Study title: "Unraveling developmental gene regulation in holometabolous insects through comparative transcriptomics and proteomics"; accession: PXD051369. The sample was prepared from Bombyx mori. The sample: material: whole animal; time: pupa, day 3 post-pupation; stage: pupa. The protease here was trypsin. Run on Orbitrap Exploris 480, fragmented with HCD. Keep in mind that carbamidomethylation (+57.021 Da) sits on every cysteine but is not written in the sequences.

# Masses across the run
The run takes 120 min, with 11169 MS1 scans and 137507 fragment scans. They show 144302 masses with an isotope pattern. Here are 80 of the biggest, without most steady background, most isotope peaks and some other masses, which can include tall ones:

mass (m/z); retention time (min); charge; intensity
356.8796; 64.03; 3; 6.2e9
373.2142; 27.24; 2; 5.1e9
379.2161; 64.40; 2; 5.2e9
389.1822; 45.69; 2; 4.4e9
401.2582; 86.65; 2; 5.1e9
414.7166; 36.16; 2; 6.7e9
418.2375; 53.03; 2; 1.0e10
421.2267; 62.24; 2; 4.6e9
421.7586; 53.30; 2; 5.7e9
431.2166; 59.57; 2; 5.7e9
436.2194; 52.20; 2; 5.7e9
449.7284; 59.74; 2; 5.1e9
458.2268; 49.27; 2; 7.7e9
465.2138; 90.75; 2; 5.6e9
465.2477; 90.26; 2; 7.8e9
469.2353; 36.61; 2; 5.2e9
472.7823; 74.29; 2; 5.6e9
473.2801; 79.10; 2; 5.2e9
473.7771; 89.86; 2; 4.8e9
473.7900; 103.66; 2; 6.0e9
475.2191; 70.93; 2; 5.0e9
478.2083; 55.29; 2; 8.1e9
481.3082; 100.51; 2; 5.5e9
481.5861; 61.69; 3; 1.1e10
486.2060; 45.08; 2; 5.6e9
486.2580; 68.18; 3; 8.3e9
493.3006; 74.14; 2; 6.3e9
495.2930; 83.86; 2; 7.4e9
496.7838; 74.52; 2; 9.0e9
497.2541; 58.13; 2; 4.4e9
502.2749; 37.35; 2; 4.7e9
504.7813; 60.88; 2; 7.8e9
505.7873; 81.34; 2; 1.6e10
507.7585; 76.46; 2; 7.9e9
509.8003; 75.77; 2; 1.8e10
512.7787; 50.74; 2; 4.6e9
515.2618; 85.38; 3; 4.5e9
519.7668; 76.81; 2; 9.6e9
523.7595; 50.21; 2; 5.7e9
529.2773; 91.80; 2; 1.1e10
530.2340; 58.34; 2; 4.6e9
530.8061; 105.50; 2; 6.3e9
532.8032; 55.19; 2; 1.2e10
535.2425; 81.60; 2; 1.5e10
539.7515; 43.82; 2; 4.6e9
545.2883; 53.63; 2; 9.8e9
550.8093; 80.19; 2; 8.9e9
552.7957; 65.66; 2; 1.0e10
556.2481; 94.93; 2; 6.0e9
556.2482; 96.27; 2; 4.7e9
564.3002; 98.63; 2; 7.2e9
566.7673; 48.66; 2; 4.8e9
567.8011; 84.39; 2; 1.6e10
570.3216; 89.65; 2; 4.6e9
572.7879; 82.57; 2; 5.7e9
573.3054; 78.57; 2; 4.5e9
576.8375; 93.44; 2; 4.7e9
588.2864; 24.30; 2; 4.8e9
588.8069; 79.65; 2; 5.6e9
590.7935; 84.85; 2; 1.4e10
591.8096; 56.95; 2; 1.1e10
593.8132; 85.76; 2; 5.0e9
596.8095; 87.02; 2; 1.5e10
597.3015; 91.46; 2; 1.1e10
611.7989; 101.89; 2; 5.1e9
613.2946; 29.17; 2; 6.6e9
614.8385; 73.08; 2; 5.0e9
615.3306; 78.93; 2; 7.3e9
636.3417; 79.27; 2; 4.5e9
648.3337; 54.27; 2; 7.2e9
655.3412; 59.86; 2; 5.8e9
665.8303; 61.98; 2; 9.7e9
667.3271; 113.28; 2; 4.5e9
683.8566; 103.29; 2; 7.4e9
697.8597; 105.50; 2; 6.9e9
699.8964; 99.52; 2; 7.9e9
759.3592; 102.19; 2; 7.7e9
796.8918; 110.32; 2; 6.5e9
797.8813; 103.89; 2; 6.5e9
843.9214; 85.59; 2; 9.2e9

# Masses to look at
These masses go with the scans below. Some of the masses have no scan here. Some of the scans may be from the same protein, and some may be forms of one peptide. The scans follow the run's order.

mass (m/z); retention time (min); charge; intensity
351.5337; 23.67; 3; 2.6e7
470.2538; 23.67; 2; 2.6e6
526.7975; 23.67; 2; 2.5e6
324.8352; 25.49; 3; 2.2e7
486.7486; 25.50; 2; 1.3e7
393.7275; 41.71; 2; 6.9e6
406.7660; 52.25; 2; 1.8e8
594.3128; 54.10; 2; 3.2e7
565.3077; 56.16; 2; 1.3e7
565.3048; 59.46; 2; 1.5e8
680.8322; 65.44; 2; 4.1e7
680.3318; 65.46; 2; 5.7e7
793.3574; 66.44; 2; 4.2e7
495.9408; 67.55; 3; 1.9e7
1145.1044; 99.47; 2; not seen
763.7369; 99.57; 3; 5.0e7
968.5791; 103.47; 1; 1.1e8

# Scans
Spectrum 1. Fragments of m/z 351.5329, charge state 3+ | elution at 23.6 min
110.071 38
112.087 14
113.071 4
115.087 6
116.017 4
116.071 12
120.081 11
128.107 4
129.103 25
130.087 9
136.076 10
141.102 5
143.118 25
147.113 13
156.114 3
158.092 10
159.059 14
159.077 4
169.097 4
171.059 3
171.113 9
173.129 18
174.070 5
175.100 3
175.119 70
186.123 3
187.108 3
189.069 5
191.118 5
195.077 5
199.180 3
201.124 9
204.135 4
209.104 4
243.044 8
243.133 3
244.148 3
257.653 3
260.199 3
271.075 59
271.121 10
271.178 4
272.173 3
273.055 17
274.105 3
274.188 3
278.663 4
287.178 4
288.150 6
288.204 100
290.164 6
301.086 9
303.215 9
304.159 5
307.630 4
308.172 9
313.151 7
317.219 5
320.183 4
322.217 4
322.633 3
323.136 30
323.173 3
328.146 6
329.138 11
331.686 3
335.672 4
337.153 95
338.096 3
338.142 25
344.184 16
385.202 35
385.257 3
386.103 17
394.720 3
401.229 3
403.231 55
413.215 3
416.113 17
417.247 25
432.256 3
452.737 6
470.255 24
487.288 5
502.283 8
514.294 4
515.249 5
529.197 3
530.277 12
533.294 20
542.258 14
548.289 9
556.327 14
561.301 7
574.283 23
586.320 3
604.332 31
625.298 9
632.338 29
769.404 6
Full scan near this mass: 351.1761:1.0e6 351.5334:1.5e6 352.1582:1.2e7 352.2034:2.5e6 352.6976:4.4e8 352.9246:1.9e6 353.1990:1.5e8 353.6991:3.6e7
Sequences that fit:
* IGLHAEEKR [0.99]
Source protein: Cytosol aminopeptidase domain-containing protein (101742623, A0A8R1WH99)
Ion assignments:
| m/z | ion |
|---|---|
| 175.119 | y1 |
| 110.071 | imm. H |
| 385.202 | y6 2+ |
| 632.338 | y5 |
| 143.118 | a2 |
| 470.255 | y8 2+ |
| 112.087 | imm. R-NH3 |
| 158.092 | y1-NH3 |
| 308.172 | GLH internal |
| 303.215 | y2 |
| 171.113 | b2 |
| 561.301 | y4 |
| 769.404 | y6 |
| 432.256 | y3 |

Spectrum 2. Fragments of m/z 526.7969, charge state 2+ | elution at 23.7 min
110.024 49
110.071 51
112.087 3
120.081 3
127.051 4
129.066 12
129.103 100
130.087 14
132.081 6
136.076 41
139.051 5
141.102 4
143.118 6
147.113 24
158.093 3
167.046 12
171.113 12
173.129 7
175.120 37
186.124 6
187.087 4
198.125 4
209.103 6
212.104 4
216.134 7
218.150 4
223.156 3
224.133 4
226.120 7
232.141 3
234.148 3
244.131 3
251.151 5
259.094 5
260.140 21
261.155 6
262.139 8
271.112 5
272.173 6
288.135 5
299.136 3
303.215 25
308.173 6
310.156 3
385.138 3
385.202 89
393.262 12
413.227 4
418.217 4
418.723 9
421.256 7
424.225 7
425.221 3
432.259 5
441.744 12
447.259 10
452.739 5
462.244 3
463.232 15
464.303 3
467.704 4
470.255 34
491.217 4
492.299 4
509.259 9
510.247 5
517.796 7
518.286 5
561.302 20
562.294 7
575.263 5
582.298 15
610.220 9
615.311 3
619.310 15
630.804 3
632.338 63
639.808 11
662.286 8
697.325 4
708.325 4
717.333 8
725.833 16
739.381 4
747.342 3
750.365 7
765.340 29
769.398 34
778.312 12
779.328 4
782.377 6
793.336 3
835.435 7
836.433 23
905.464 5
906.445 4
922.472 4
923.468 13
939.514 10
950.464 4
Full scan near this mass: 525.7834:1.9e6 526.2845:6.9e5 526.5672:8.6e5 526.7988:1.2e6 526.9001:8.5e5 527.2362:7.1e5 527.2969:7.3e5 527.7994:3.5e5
Same neutral mass as scan 1, in a different charge state and at about the same time. Recurring here: scan 1's y1, y2, y3, y4, y5, y6, y6 2+ and y8 2+.
Sequences that fit:
* IGLHAEEKR [0.99]
Source protein: Cytosol aminopeptidase domain-containing protein (101742623, A0A8R1WH99)
Ion assignments:
| m/z | ion |
|---|---|
| 385.202 | y6 2+ |
| 632.338 | y5 |
| 110.071 | imm. H |
| 175.120 | y1 |
| 470.255 | y8 2+ |
| 769.398 | y6 |
| 303.215 | y2 |
| 561.302 | y4 |
| 393.262 | a4 |
| 441.744 | y7 2+ |
| 171.113 | b2 |
| 421.256 | b4 |
| 517.796 | prec-H2O 2+ |
| 143.118 | a2 |
| 308.173 | GLH internal |
| 518.286 | prec-NH3 2+ |
| 432.259 | y3 |
| 492.299 | b5 |
| 922.472 | y8-NH3 |
| 158.093 | y1-NH3 |
| 112.087 | imm. R-NH3 |
| 464.303 | a5 |
| 615.311 | y5-NH3 |

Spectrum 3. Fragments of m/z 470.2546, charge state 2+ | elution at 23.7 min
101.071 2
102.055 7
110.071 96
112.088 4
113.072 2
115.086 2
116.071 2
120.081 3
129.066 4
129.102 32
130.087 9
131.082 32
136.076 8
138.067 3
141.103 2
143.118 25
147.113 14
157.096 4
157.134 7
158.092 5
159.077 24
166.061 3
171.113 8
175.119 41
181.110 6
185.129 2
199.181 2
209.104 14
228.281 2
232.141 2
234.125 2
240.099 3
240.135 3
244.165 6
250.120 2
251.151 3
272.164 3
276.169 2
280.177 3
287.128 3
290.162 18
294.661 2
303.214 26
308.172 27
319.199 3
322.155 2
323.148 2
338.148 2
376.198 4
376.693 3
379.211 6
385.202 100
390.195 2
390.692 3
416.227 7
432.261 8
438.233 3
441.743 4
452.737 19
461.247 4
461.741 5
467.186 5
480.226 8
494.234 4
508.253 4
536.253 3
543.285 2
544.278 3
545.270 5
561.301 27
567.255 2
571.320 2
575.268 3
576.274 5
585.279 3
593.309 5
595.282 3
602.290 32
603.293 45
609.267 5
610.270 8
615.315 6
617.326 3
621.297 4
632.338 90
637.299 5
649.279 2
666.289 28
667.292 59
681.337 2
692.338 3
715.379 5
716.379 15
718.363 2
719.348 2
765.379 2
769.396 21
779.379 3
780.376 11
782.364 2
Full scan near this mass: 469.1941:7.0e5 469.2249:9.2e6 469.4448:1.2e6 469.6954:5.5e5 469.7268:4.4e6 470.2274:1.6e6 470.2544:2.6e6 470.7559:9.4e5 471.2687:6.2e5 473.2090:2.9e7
Against scan 1, the neutral mass is about 113.08 Da lighter. The two peak together, so the shorter may have broken off the longer in the ion source. Shared peaks include that scan's y1, y2, y3, y4, y5, y6 and y6 2+.
Sequences that fit:
* GLHAEEKR [0.99]
Source protein: Cytosol aminopeptidase domain-containing protein (101742623, A0A8R1WH99)
Ion assignments:
| m/z | ion |
|---|---|
| 385.202 | y6 2+ |
| 110.071 | imm. H |
| 632.338 | y5 |
| 175.119 | y1 |
| 561.301 | y4 |
| 308.172 | b3 |
| 303.214 | y2 |
| 143.118 | a2 |
| 769.396 | y6 |
| 290.162 | b3-H2O |
| 209.104 | HA internal |
| 171.113 | b2 |
| 432.261 | y3 |
| 102.055 | imm. E |
| 181.110 | HA-CO internal |
| 379.211 | b4 |
| 615.315 | y5-NH3 |
| 467.186 | HAEE internal |
| 461.741 | prec-NH3 2+ |
| 158.092 | y1-NH3 |
| 637.299 | b6 |
| 376.198 | y6-H2O 2+ |
| 461.247 | prec-H2O 2+ |
| 441.743 | y7 2+ |
| 112.088 | imm. R-NH3 |
| 508.253 | b5 |
| 544.278 | y4-NH3 |
| 376.693 | y6-NH3 2+ |
| 251.151 | LH internal |
| 280.177 | a3 |
| 338.148 | HAE internal |
| 543.285 | y4-H2O |

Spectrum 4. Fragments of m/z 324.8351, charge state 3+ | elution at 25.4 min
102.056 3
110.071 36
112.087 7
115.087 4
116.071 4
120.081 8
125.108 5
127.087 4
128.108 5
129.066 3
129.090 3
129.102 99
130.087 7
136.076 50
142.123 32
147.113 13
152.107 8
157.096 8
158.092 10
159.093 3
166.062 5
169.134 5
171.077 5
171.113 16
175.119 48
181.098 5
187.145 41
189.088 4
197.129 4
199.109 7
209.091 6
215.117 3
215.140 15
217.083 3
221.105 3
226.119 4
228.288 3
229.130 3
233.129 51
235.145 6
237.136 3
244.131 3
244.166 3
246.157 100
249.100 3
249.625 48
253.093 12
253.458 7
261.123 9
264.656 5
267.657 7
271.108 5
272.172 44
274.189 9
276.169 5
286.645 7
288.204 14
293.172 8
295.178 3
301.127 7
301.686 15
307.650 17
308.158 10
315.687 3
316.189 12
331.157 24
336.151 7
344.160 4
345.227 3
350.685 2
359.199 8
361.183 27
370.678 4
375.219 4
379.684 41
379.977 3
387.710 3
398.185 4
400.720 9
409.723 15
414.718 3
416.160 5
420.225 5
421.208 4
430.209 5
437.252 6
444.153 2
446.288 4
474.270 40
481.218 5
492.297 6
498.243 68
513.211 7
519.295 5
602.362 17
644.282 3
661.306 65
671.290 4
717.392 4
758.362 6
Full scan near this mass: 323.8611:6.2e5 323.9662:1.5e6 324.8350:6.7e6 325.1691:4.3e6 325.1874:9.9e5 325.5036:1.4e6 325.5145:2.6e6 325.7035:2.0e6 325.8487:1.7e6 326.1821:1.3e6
Sequences that fit:
* ITPYHDAR [0.99]
Source protein: Cytosol aminopeptidase domain-containing protein (101742623, A0A8R1WH99)
Ion assignments:
| m/z | ion |
|---|---|
| 246.157 | y2 |
| 498.243 | y4 |
| 661.306 | y5 |
| 233.129 | PY-CO internal |
| 136.076 | imm. Y |
| 249.625 | y4 2+ |
| 175.119 | y1 |
| 187.145 | a2 |
| 379.684 | y6 2+ |
| 110.071 | imm. H |
| 361.183 | y3 |
| 331.157 | y5 2+ |
| 171.113 | TP-CO internal |
| 215.140 | b2 |
| 253.093 | HD internal |
| 158.092 | y1-NH3 |
| 261.123 | PY internal |
| 199.109 | TP internal |
| 112.087 | imm. R-NH3 |
| 253.458 | y6 3+ |
| 513.211 | PYHD internal |
| 758.362 | y6 |
| 181.098 | y3 2+ |
| 416.160 | YHD internal |
| 481.218 | y4-NH3 |
| 430.209 | y7 2+ |
| 344.160 | y3-NH3 |
| 197.129 | b2-H2O |
| 370.678 | y6-H2O 2+ |
| 398.185 | PYH internal |
| 229.130 | y2-NH3 |
| 644.282 | y5-NH3 |

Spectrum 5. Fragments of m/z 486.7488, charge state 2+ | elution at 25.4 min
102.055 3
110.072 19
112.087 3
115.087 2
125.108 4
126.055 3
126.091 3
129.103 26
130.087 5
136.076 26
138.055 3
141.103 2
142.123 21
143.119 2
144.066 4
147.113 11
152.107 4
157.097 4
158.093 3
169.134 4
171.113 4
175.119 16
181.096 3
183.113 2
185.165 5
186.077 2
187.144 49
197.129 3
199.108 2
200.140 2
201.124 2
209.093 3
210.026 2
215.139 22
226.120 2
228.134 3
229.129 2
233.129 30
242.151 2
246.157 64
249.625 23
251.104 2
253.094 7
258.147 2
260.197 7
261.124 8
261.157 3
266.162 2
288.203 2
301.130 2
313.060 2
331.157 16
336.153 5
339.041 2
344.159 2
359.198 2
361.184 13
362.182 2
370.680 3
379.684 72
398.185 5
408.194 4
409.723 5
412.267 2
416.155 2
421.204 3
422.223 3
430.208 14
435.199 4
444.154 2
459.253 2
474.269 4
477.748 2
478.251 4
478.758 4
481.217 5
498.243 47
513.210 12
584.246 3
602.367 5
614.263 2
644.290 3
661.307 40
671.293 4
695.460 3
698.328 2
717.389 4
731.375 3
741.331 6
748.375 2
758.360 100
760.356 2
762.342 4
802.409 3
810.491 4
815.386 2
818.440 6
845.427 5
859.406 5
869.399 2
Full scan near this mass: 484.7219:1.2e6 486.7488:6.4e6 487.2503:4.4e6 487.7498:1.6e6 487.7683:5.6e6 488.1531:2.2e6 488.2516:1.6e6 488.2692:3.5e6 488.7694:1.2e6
The same neutral mass as scan 4, in a different charge state and at about the same time. The peaks in common include scan 4's y3, y4, y4 2+, y5, y5 2+, y6, y6 2+ and y7 2+.
Sequences that fit:
* ITPYHDAR [0.99]
Source protein: Cytosol aminopeptidase domain-containing protein (101742623, A0A8R1WH99)
Ion assignments:
| m/z | ion |
|---|---|
| 758.360 | y6 |
| 379.684 | y6 2+ |
| 246.157 | y2 |
| 187.144 | a2 |
| 498.243 | y4 |
| 661.307 | y5 |
| 233.129 | PY-CO internal |
| 136.076 | imm. Y |
| 249.625 | y4 2+ |
| 215.139 | b2 |
| 110.072 | imm. H |
| 175.119 | y1 |
| 331.157 | y5 2+ |
| 430.208 | y7 2+ |
| 361.184 | y3 |
| 513.210 | PYHD internal |
| 261.124 | PY internal |
| 253.094 | HD internal |
| 741.331 | y6-NH3 |
| 481.217 | y4-NH3 |
| 859.406 | y7 |
| 398.185 | PYH internal |
| 171.113 | TP-CO internal |
| 370.680 | y6-H2O 2+ |
| 421.204 | y7-H2O 2+ |
| 112.087 | imm. R-NH3 |
| 158.093 | y1-NH3 |
| 181.096 | TP-H2O internal |
| 584.246 | PYHDA internal |
| 197.129 | b2-H2O |
| 416.155 | YHD internal |
| 301.130 | YH internal |
| 229.129 | y2-NH3 |
| 477.748 | prec-H2O 2+ |
| 199.108 | TP internal |
| 344.159 | y3-NH3 |

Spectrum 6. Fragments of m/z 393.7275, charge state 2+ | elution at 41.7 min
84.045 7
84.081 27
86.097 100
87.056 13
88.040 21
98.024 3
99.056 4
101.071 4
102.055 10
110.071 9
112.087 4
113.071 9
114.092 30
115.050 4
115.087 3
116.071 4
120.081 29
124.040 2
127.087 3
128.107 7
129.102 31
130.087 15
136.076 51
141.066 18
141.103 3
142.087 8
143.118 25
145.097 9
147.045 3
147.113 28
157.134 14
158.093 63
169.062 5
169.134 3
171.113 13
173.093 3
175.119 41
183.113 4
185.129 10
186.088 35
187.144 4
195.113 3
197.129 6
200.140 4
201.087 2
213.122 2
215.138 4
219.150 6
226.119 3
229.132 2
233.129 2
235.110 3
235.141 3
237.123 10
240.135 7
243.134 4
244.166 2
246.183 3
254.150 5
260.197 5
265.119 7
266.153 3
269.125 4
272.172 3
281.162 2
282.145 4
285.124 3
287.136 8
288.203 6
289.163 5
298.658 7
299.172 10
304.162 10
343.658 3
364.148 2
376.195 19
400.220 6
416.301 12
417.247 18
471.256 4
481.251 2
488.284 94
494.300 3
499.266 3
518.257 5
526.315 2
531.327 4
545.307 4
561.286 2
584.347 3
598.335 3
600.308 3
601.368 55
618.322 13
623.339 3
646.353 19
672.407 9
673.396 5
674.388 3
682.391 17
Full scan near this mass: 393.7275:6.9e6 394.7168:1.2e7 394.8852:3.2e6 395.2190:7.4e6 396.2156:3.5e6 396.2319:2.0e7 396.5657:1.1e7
Sequences that fit:
* NAIALER [0.95]
Source protein: Cytosol aminopeptidase domain-containing protein (101742623, A0A8R1WH99)
Ion assignments:
| m/z | ion |
|---|---|
| 86.097 | imm. L/I |
| 488.284 | y4 |
| 158.093 | a2 |
| 601.368 | y5 |
| 175.119 | y1 |
| 186.088 | b2 |
| 417.247 | y3 |
| 157.134 | AI-CO internal |
| 87.056 | a1 |
| 185.129 | AI internal |
| 299.172 | b3 |
| 304.162 | y2 |
| 102.055 | imm. E |
| 672.407 | y6 |
| 287.136 | y2-NH3 |
| 84.045 | imm. E-H2O |
| 400.220 | y3-NH3 |
| 169.062 | b2-NH3 |
| 215.138 | LE-CO internal |
| 112.087 | imm. R-NH3 |
| 471.256 | y4-NH3 |
| 282.145 | b3-NH3 |
| 243.134 | LE internal |
| 584.347 | y5-NH3 |
| 281.162 | b3-H2O |

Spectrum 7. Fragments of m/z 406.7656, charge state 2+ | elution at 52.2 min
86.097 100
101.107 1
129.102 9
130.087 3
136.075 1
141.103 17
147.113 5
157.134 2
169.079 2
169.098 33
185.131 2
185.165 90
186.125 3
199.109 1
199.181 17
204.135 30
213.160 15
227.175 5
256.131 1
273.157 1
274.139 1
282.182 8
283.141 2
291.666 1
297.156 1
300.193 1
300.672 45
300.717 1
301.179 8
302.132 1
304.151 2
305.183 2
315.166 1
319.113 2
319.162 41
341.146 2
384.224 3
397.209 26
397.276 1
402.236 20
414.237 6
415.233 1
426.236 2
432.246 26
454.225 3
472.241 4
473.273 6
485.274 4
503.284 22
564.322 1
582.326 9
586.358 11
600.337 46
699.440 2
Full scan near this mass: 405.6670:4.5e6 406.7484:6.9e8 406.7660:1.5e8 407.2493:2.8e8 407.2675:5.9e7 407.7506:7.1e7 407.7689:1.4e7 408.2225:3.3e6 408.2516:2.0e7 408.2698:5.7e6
Sequences that fit:
* IILAPTGK [0.99]
Source protein: Cytosol aminopeptidase domain-containing protein (101742623, A0A8R1WH99)
Ion assignments:
| m/z | ion |
|---|---|
| 86.097 | imm. L/I |
| 204.135 | y2 |
| 402.236 | y4 |
| 199.181 | a2 |
| 586.358 | y6 |
| 129.102 | y1-H2O |
| 282.182 | LAP internal |
| 473.273 | y5 |
| 147.113 | y1 |
| 227.175 | b2 |
| 186.125 | y2-H2O |
| 384.224 | y4-H2O |
| 130.087 | y1-NH3 |
| 699.440 | y7 |
| 305.183 | y3 |
| 256.131 | PTG internal |
| 101.107 | imm. K |

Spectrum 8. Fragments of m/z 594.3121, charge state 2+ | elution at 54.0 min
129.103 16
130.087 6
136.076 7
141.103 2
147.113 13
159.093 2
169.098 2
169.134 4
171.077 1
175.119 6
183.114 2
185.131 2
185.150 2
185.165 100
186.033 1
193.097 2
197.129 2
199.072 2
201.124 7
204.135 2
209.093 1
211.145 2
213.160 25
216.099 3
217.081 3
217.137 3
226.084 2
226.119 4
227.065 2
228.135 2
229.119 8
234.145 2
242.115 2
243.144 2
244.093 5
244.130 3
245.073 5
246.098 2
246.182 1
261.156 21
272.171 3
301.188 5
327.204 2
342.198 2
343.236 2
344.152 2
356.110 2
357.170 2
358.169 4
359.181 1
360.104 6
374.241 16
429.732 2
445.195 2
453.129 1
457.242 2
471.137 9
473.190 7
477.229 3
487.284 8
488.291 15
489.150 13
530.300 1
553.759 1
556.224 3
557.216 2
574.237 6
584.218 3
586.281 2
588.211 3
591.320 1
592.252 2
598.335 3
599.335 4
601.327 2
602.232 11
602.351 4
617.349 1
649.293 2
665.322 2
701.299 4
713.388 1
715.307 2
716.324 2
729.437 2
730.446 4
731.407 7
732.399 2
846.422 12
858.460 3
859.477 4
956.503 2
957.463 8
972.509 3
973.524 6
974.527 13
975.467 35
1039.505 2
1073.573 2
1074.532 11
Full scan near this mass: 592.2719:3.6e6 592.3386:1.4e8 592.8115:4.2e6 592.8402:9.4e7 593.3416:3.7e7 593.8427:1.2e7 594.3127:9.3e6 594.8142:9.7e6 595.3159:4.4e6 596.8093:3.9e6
Sequences that fit:
* IVEDEDIINK [0.99]
Source protein: Cytosol aminopeptidase domain-containing protein (101742623, A0A8R1WH99)
Ion assignments:
| m/z | ion |
|---|---|
| 185.165 | a2 |
| 975.467 | y8 |
| 213.160 | b2 |
| 261.156 | y2 |
| 129.103 | y1-H2O |
| 374.241 | y3 |
| 489.150 | EDED internal |
| 147.113 | y1 |
| 846.422 | y7 |
| 1074.532 | y9 |
| 229.119 | VE internal |
| 957.463 | y8-H2O |
| 201.124 | VE-CO internal |
| 473.190 | VEDE internal |
| 360.104 | DED internal |
| 130.087 | y1-NH3 |
| 701.299 | b6 |
| 602.351 | y5 |
| 244.130 | y2-NH3 |
| 243.144 | y2-H2O |
| 228.135 | IN internal |
| 713.388 | y6-H2O |

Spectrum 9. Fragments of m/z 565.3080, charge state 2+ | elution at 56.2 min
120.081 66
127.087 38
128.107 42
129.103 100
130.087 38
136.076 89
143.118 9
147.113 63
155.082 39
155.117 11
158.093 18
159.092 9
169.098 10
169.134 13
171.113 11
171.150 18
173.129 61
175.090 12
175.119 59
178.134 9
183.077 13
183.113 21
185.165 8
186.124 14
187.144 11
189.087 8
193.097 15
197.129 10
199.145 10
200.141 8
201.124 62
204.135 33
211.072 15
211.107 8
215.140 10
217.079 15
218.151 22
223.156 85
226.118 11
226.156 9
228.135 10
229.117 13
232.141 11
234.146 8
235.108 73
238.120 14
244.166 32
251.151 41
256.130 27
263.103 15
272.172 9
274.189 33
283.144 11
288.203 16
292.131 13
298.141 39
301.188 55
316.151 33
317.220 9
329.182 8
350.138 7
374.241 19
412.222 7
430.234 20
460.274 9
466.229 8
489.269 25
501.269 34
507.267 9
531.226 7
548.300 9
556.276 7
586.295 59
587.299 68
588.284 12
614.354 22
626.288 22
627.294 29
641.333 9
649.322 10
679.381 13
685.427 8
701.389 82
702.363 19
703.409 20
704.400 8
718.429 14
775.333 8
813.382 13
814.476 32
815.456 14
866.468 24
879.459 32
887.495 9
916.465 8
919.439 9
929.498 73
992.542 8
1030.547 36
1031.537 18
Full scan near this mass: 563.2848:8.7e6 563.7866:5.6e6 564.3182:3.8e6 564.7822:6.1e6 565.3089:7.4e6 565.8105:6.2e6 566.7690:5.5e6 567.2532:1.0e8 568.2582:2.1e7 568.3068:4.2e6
Sequences that fit:
* HIGSFVDGIGK [0.90]
Source protein: Cytosol aminopeptidase domain-containing protein (101742623, A0A8R1WH99)
Ion assignments:
| m/z | ion |
|---|---|
| 129.103 | y1-H2O |
| 223.156 | a2 |
| 120.081 | imm. F |
| 147.113 | y1 |
| 251.151 | b2 |
| 130.087 | y1-NH3 |
| 204.135 | y2 |
| 879.459 | y9 |
| 489.269 | y5 |
| 374.241 | y4 |
| 186.124 | y2-H2O |
| 317.220 | y3 |
| 992.542 | y10 |

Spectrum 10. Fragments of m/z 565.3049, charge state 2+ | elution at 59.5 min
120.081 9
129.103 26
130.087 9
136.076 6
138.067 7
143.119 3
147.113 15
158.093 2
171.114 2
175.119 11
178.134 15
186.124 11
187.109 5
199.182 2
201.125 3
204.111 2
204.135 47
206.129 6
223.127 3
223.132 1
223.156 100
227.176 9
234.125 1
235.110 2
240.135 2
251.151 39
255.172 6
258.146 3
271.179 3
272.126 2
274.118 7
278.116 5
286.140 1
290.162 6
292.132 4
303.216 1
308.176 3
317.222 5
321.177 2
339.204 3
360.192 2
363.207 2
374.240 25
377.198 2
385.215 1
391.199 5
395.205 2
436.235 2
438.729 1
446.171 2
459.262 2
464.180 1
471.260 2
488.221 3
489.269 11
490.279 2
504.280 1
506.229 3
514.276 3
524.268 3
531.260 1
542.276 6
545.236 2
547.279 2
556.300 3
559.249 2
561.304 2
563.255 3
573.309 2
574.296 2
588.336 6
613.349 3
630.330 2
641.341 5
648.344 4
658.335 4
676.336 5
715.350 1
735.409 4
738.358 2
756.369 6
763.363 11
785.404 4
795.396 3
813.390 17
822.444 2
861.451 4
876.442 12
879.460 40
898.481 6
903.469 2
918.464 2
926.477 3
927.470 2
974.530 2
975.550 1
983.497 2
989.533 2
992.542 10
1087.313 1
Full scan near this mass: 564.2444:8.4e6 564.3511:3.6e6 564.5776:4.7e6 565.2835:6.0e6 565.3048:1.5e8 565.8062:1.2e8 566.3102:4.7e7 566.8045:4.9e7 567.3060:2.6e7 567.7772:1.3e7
The same precursor as scan 9, but 3 min later. The peaks in common include scan 9's b2, y1, y2, y3, y4, y5, y9 and y10.
Sequences that fit:
* HIGSFVDGIGK [0.99]
Source protein: Cytosol aminopeptidase domain-containing protein (101742623, A0A8R1WH99)
Ion assignments:
| m/z | ion |
|---|---|
| 223.156 | a2 |
| 204.135 | y2 |
| 879.460 | y9 |
| 251.151 | b2 |
| 129.103 | y1-H2O |
| 374.240 | y4 |
| 813.390 | b8 |
| 147.113 | y1 |
| 489.269 | y5 |
| 186.124 | y2-H2O |
| 992.542 | y10 |
| 130.087 | y1-NH3 |
| 120.081 | imm. F |
| 274.118 | GSF-H2O internal |
| 542.276 | b5 |
| 898.481 | a9 |
| 756.369 | b7 |
| 290.162 | b3-H2O |
| 588.336 | y6 |
| 317.222 | y3 |
| 641.341 | b6 |
| 187.109 | y2-NH3 |
| 391.199 | GSFV internal |
| 292.132 | GSF internal |
| 861.451 | y9-H2O |
| 735.409 | y7 |
| 613.349 | a6 |
| 556.300 | prec-H2O 2+ |
| 143.119 | IG-CO internal |
| 524.268 | b5-H2O |
| 258.146 | IGS internal |
| 926.477 | b9 |
| 514.276 | a5 |
| 308.176 | b3 |
| 983.497 | b10 |
| 395.205 | b4 |
| 171.114 | IG internal |
| 822.444 | y8 |
| 377.198 | b4-H2O |
| 974.530 | y10-H2O |
| 321.177 | b6 2+ |
| 235.110 | SF internal |
| 240.135 | IGS-H2O internal |
| 471.260 | y5-H2O |
| 272.126 | VDG internal |
| 738.358 | b7-H2O |
| 286.140 | DGI internal |

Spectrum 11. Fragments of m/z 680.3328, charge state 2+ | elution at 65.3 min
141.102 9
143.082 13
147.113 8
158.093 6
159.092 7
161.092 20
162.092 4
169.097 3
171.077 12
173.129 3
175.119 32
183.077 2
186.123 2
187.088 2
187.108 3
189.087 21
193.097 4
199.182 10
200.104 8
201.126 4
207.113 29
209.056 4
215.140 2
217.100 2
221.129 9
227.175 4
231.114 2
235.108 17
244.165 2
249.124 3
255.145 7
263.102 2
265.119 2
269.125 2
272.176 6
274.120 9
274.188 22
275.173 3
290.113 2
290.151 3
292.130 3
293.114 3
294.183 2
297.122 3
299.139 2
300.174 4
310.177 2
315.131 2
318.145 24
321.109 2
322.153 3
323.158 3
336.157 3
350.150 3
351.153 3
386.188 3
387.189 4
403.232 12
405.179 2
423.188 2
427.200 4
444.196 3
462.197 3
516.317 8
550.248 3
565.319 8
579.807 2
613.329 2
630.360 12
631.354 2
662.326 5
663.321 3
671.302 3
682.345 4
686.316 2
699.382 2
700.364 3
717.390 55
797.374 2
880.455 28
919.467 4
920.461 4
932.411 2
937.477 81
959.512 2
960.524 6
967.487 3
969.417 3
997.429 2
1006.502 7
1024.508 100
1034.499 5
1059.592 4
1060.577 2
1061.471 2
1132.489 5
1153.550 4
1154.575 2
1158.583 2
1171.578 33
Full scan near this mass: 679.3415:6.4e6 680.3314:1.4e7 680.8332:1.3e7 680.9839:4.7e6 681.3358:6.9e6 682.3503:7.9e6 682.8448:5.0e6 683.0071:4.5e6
Sequences that fit:
* STFSGYSNIEVR [0.99]
Source protein: Cytosol aminopeptidase domain-containing protein (101742623, A0A8R1WH99)
Ion assignments:
| m/z | ion |
|---|---|
| 1024.508 | y9 |
| 937.477 | y8 |
| 717.390 | y6 |
| 1171.578 | y10 |
| 175.119 | y1 |
| 207.113 | FS-CO internal |
| 880.455 | y7 |
| 318.145 | b3-H2O |
| 274.188 | y2 |
| 189.087 | b2 |
| 161.092 | a2 |
| 235.108 | FS internal |
| 630.360 | y5 |
| 403.232 | y3 |
| 171.077 | b2-H2O |
| 274.120 | FSG-H2O internal |
| 221.129 | TF-CO internal |
| 516.317 | y4 |
| 1006.502 | y9-H2O |
| 158.093 | y1-NH3 |
| 919.467 | y8-H2O |
| 700.364 | y6-NH3 |
| 292.130 | FSG internal |
| 249.124 | TF internal |
| 336.157 | b3 |
| 462.197 | b5-H2O |
| 699.382 | y6-H2O |
| 423.188 | b4 |
| 613.329 | y5-NH3 |
| 231.114 | TF-H2O internal |
| 405.179 | b4-H2O |
| 217.100 | FS-H2O internal |

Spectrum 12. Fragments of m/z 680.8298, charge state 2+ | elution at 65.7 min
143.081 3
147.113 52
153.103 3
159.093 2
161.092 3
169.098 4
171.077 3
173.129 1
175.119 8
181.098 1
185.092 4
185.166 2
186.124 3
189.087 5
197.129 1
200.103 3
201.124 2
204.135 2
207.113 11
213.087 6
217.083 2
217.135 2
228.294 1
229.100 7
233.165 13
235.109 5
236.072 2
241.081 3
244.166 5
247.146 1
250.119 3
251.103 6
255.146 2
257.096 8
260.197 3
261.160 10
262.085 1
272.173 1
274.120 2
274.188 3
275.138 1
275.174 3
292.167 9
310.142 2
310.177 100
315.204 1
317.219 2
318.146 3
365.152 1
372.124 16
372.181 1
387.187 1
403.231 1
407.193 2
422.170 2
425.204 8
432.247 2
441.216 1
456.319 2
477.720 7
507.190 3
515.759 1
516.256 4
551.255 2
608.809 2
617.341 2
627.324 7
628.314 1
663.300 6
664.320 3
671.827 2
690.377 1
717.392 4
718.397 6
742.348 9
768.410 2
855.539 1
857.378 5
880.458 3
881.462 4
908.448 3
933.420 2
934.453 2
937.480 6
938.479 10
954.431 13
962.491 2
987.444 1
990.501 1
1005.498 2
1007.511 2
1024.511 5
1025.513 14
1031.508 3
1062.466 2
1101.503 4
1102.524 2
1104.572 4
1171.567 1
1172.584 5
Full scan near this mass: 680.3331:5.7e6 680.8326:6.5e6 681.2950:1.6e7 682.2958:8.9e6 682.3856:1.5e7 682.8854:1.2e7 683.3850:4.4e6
Sequences that fit:
* STFSGYSNIEVR picked at isotope +1 [0.90]
Source protein: Cytosol aminopeptidase domain-containing protein (101742623, A0A8R1WH99)
Ion assignments:
| m/z | ion |
|---|---|
| 1025.513 | y9 iso1 |
| 938.479 | y8 iso1 |
| 175.119 | y1 |
| 718.397 | y6 iso1 |
| 937.480 | y8 |
| 1024.511 | y9 |
| 189.087 | b2 |
| 717.392 | y6 |
| 881.462 | y7 iso1 |
| 274.188 | y2 |
| 171.077 | b2-H2O |
| 880.458 | y7 |
| 318.146 | b3-H2O |
| 161.092 | a2 |
| 1171.567 | y10 |
| 403.231 | y3 |

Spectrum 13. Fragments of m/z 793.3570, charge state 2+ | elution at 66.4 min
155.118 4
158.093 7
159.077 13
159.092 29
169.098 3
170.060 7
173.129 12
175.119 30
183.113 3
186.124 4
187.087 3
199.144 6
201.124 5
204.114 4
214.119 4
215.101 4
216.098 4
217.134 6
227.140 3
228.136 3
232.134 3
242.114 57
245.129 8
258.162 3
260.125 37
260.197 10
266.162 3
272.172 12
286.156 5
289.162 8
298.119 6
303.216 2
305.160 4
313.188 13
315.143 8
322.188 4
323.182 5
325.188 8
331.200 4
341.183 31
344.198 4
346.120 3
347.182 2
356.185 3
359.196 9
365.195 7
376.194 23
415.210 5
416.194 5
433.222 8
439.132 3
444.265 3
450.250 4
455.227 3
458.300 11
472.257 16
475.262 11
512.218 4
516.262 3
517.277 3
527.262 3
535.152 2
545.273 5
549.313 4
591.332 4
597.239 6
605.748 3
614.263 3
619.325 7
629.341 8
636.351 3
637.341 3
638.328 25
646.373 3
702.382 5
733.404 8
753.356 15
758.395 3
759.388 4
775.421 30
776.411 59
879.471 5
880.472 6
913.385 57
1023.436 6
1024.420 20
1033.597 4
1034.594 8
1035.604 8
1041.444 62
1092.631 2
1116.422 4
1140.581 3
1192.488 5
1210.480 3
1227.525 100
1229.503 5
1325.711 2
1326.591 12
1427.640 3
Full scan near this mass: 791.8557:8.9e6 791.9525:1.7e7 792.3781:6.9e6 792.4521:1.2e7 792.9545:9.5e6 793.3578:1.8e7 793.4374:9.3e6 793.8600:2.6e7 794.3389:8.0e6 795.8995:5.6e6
Sequences that fit:
* SATVWQCDYVSGGR [0.99]
Source protein: Cytosol aminopeptidase domain-containing protein (101742623, A0A8R1WH99)
Ion assignments:
| m/z | ion |
|---|---|
| 1227.525 | y10 |
| 1041.444 | y9 |
| 242.114 | b3-H2O |
| 913.385 | y8 |
| 260.125 | b3 |
| 341.183 | b4-H2O |
| 175.119 | y1 |
| 159.092 | imm. W |
| 638.328 | y6 |
| 376.194 | y4 |
| 1024.420 | y9-NH3 |
| 753.356 | y7 |
| 159.077 | b2 |
| 173.129 | TV-CO internal |
| 1326.591 | y11 |
| 475.262 | y5 |
| 359.196 | b4 |
| 315.143 | WQ internal |
| 289.162 | y3 |
| 158.093 | y1-NH3 |
| 1023.436 | y9-H2O |
| 545.273 | b5 |
| 201.124 | TV internal |
| 286.156 | VW internal |
| 331.200 | a4 |
| 512.218 | y9-H2O 2+ |
| 614.263 | y10 2+ |
| 1427.640 | y12 |
| 183.113 | TV-H2O internal |
| 527.262 | b5-H2O |
| 517.277 | a5 |
| 258.162 | VW-CO internal |
| 605.748 | y10-NH3 2+ |
| 439.132 | CDY internal |

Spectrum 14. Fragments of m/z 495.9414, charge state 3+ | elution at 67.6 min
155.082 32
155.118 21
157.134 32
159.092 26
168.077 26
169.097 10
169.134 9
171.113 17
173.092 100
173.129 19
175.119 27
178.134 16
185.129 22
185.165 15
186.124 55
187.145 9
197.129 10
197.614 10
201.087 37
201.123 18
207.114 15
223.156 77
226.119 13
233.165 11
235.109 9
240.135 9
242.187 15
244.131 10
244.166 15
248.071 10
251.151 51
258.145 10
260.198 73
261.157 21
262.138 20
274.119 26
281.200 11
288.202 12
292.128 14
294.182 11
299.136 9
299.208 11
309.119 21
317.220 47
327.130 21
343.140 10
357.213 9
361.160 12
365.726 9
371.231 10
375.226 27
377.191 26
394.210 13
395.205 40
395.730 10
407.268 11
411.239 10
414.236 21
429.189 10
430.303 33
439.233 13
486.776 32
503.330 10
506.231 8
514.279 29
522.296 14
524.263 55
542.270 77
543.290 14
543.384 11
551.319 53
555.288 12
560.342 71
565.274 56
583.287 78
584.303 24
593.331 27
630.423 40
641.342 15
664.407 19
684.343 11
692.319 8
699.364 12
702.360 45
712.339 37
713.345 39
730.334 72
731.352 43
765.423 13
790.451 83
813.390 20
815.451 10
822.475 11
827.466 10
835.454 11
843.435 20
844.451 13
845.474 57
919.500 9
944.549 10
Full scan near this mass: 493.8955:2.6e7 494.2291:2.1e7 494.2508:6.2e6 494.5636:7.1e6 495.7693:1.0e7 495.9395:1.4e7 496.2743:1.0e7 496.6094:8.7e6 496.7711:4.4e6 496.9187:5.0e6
Relative to scan 9, this peptide measures about 356.20 Da heavier. Shared peaks include that scan's b2. Shifted by that mass: scan 9's y2 to 560.342 (y5 here), y5 to 845.474 (y8 here).
Sequences that fit:
* HIGSFVDGIGKLDK [0.99]
Source protein: Cytosol aminopeptidase domain-containing protein (101742623, A0A8R1WH99)
Ion assignments:
| m/z | ion |
|---|---|
| 223.156 | a2 |
| 542.270 | b5 |
| 560.342 | y5 |
| 845.474 | y8 |
| 524.263 | b5-H2O |
| 251.151 | b2 |
| 395.205 | b4 |
| 514.279 | a5 |
| 375.226 | y3 |
| 274.119 | GSF-H2O internal |
| 377.191 | b4-H2O |
| 414.236 | y8-H2O 2+ |
| 813.390 | b8 |
| 262.138 | y2 |
| 641.342 | b6 |
| 292.128 | GSF internal |
| 299.208 | IGK internal |
| 827.466 | y8-H2O |
| 944.549 | y9 |
| 244.131 | y2-H2O |
| 258.145 | IGS internal |
| 365.726 | y7 2+ |
| 357.213 | y3-H2O |
| 240.135 | IGS-H2O internal |

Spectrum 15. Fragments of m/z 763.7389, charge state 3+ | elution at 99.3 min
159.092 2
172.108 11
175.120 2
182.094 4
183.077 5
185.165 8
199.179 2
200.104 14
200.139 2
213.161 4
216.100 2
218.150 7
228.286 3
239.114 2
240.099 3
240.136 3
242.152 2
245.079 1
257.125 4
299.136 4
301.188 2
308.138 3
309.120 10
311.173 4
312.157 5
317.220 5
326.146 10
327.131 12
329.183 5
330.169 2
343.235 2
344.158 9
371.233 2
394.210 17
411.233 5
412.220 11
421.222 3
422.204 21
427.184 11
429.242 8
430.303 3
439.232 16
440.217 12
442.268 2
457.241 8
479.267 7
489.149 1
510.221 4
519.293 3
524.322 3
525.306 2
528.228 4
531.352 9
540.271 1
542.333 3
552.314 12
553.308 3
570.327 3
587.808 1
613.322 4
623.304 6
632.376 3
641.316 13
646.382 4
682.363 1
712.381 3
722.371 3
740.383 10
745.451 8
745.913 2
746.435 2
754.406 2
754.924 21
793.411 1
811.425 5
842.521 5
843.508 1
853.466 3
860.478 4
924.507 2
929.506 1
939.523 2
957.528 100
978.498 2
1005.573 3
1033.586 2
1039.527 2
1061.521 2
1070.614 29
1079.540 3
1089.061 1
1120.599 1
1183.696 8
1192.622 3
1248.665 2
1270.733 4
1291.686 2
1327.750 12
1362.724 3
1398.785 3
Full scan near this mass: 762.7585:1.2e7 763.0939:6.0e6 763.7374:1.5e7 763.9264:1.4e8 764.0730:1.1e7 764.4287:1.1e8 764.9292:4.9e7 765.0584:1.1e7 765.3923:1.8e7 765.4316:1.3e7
Sequences that fit:
* IVEDEDIINKDYPLLSAVSR [0.90]
Source protein: Cytosol aminopeptidase domain-containing protein (101742623, A0A8R1WH99)
Ion assignments:
| m/z | ion |
|---|---|
| 172.108 | y3-H2O 2+ |
| 745.451 | y7 |
| 185.165 | a2 |
| 842.521 | y8 |
| 213.161 | b2 |
| 1005.573 | y9 |
| 1362.724 | y12 |
| 519.293 | y5 |
| 1079.540 | y19-H2O 2+ |
| 632.376 | y6 |
| 175.120 | y1 |
| 1120.599 | y10 |

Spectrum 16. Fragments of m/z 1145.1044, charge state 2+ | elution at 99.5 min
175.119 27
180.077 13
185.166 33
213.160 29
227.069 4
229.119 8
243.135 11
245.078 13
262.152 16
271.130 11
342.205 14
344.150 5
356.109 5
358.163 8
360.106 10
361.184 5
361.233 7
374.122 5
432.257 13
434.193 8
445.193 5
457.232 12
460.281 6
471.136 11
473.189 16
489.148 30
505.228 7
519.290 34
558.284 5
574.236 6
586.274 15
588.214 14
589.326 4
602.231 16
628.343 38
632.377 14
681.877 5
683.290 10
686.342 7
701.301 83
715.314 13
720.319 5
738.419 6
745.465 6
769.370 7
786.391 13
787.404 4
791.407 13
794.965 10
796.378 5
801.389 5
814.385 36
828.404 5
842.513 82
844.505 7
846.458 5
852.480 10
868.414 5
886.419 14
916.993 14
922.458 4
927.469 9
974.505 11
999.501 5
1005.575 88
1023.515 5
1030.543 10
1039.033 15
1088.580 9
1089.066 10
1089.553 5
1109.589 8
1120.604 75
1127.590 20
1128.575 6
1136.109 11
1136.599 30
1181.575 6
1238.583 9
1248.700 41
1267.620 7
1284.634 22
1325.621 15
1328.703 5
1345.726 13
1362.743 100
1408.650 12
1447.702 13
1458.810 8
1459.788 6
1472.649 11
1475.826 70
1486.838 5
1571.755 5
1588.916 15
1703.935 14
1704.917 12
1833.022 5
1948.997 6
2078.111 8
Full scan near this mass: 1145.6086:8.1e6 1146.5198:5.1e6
Same neutral mass as scan 15, at another charge and at about the same time. Shared peaks include that scan's y1, y5, y6, y7, y8, y9, y10 and y12.
Sequences that fit:
* IVEDEDIINKDYPLLSAVSR [0.99]
Source protein: Cytosol aminopeptidase domain-containing protein (101742623, A0A8R1WH99)
Ion assignments:
| m/z | ion |
|---|---|
| 1362.743 | y12 |
| 1005.575 | y9 |
| 701.301 | b6 |
| 842.513 | y8 |
| 1120.604 | y10 |
| 1475.826 | y13 |
| 1248.700 | y11 |
| 814.385 | b7 |
| 519.290 | y5 |
| 185.166 | a2 |
| 489.148 | EDED internal |
| 1136.599 | prec-NH3 2+ |
| 213.160 | b2 |
| 175.119 | y1 |
| 1284.634 | b11 |
| 262.152 | y2 |
| 473.189 | VEDE internal |
| 1039.033 | y18 2+ |
| 586.274 | b5 |
| 1588.916 | y14 |
| 916.993 | y16 2+ |
| 632.377 | y6 |
| 1703.935 | y15 |
| 342.205 | b3 |
| 786.391 | a7 |
| 245.078 | ED internal |
| 1345.726 | y12-NH3 |
| 432.257 | y4 |
| 1447.702 | b12 |
| 457.232 | b4 |
| 1136.109 | prec-H2O 2+ |
| 974.505 | y17 2+ |
| 360.106 | DED internal |
| 852.480 | y15 2+ |
| 794.965 | y14 2+ |
| 683.290 | b6-H2O |
| 927.469 | b8 |
| 358.163 | EDI internal |
| 229.119 | VE internal |
| 1458.810 | y13-NH3 |
| 1267.620 | b11-NH3 |
| 745.465 | y7 |
| 738.419 | y13 2+ |
| 374.122 | EDE internal |
| 796.378 | b7-H2O |
| 681.877 | y12 2+ |
| 356.109 | EDE-H2O internal |
| 227.069 | ED-H2O internal |

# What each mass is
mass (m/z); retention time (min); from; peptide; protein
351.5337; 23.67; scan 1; IGLHAEEKR; Cytosol aminopeptidase domain-containing protein (A0A8R1WH99)
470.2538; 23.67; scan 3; GLHAEEKR; Cytosol aminopeptidase domain-containing protein (A0A8R1WH99)
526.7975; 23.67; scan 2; IGLHAEEKR; Cytosol aminopeptidase domain-containing protein (A0A8R1WH99)
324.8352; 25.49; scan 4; ITPYHDAR; Cytosol aminopeptidase domain-containing protein (A0A8R1WH99)
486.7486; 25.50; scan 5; ITPYHDAR; Cytosol aminopeptidase domain-containing protein (A0A8R1WH99)
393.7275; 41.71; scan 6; NAIALER; Cytosol aminopeptidase domain-containing protein (A0A8R1WH99)
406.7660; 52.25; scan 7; IILAPTGK; Cytosol aminopeptidase domain-containing protein (A0A8R1WH99)
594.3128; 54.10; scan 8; IVEDEDIINK; Cytosol aminopeptidase domain-containing protein (A0A8R1WH99)
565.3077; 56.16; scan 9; HIGSFVDGIGK; Cytosol aminopeptidase domain-containing protein (A0A8R1WH99)
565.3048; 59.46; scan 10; HIGSFVDGIGK; Cytosol aminopeptidase domain-containing protein (A0A8R1WH99)
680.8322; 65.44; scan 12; STFSGYSNIEVR picked at isotope +1; Cytosol aminopeptidase domain-containing protein (A0A8R1WH99)
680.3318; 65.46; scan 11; STFSGYSNIEVR; Cytosol aminopeptidase domain-containing protein (A0A8R1WH99)
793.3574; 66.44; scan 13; SATVWQCDYVSGGR; Cytosol aminopeptidase domain-containing protein (A0A8R1WH99)
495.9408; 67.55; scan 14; HIGSFVDGIGKLDK; Cytosol aminopeptidase domain-containing protein (A0A8R1WH99)
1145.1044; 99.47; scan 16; IVEDEDIINKDYPLLSAVSR; Cytosol aminopeptidase domain-containing protein (A0A8R1WH99)
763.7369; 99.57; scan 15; IVEDEDIINKDYPLLSAVSR; Cytosol aminopeptidase domain-containing protein (A0A8R1WH99)
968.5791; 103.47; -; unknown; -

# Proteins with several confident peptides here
- Scans 1, 2, 3, 4, 5, 6, 7, 8, 9, 10, 11, 12, 13, 14, 15 and 16: 11 peptides of Cytosol aminopeptidase domain-containing protein (101742623, A0A8R1WH99). These scans cover residues 42-55, 60-89, 153-161, 171-177 and 204-235 of its 510 residues.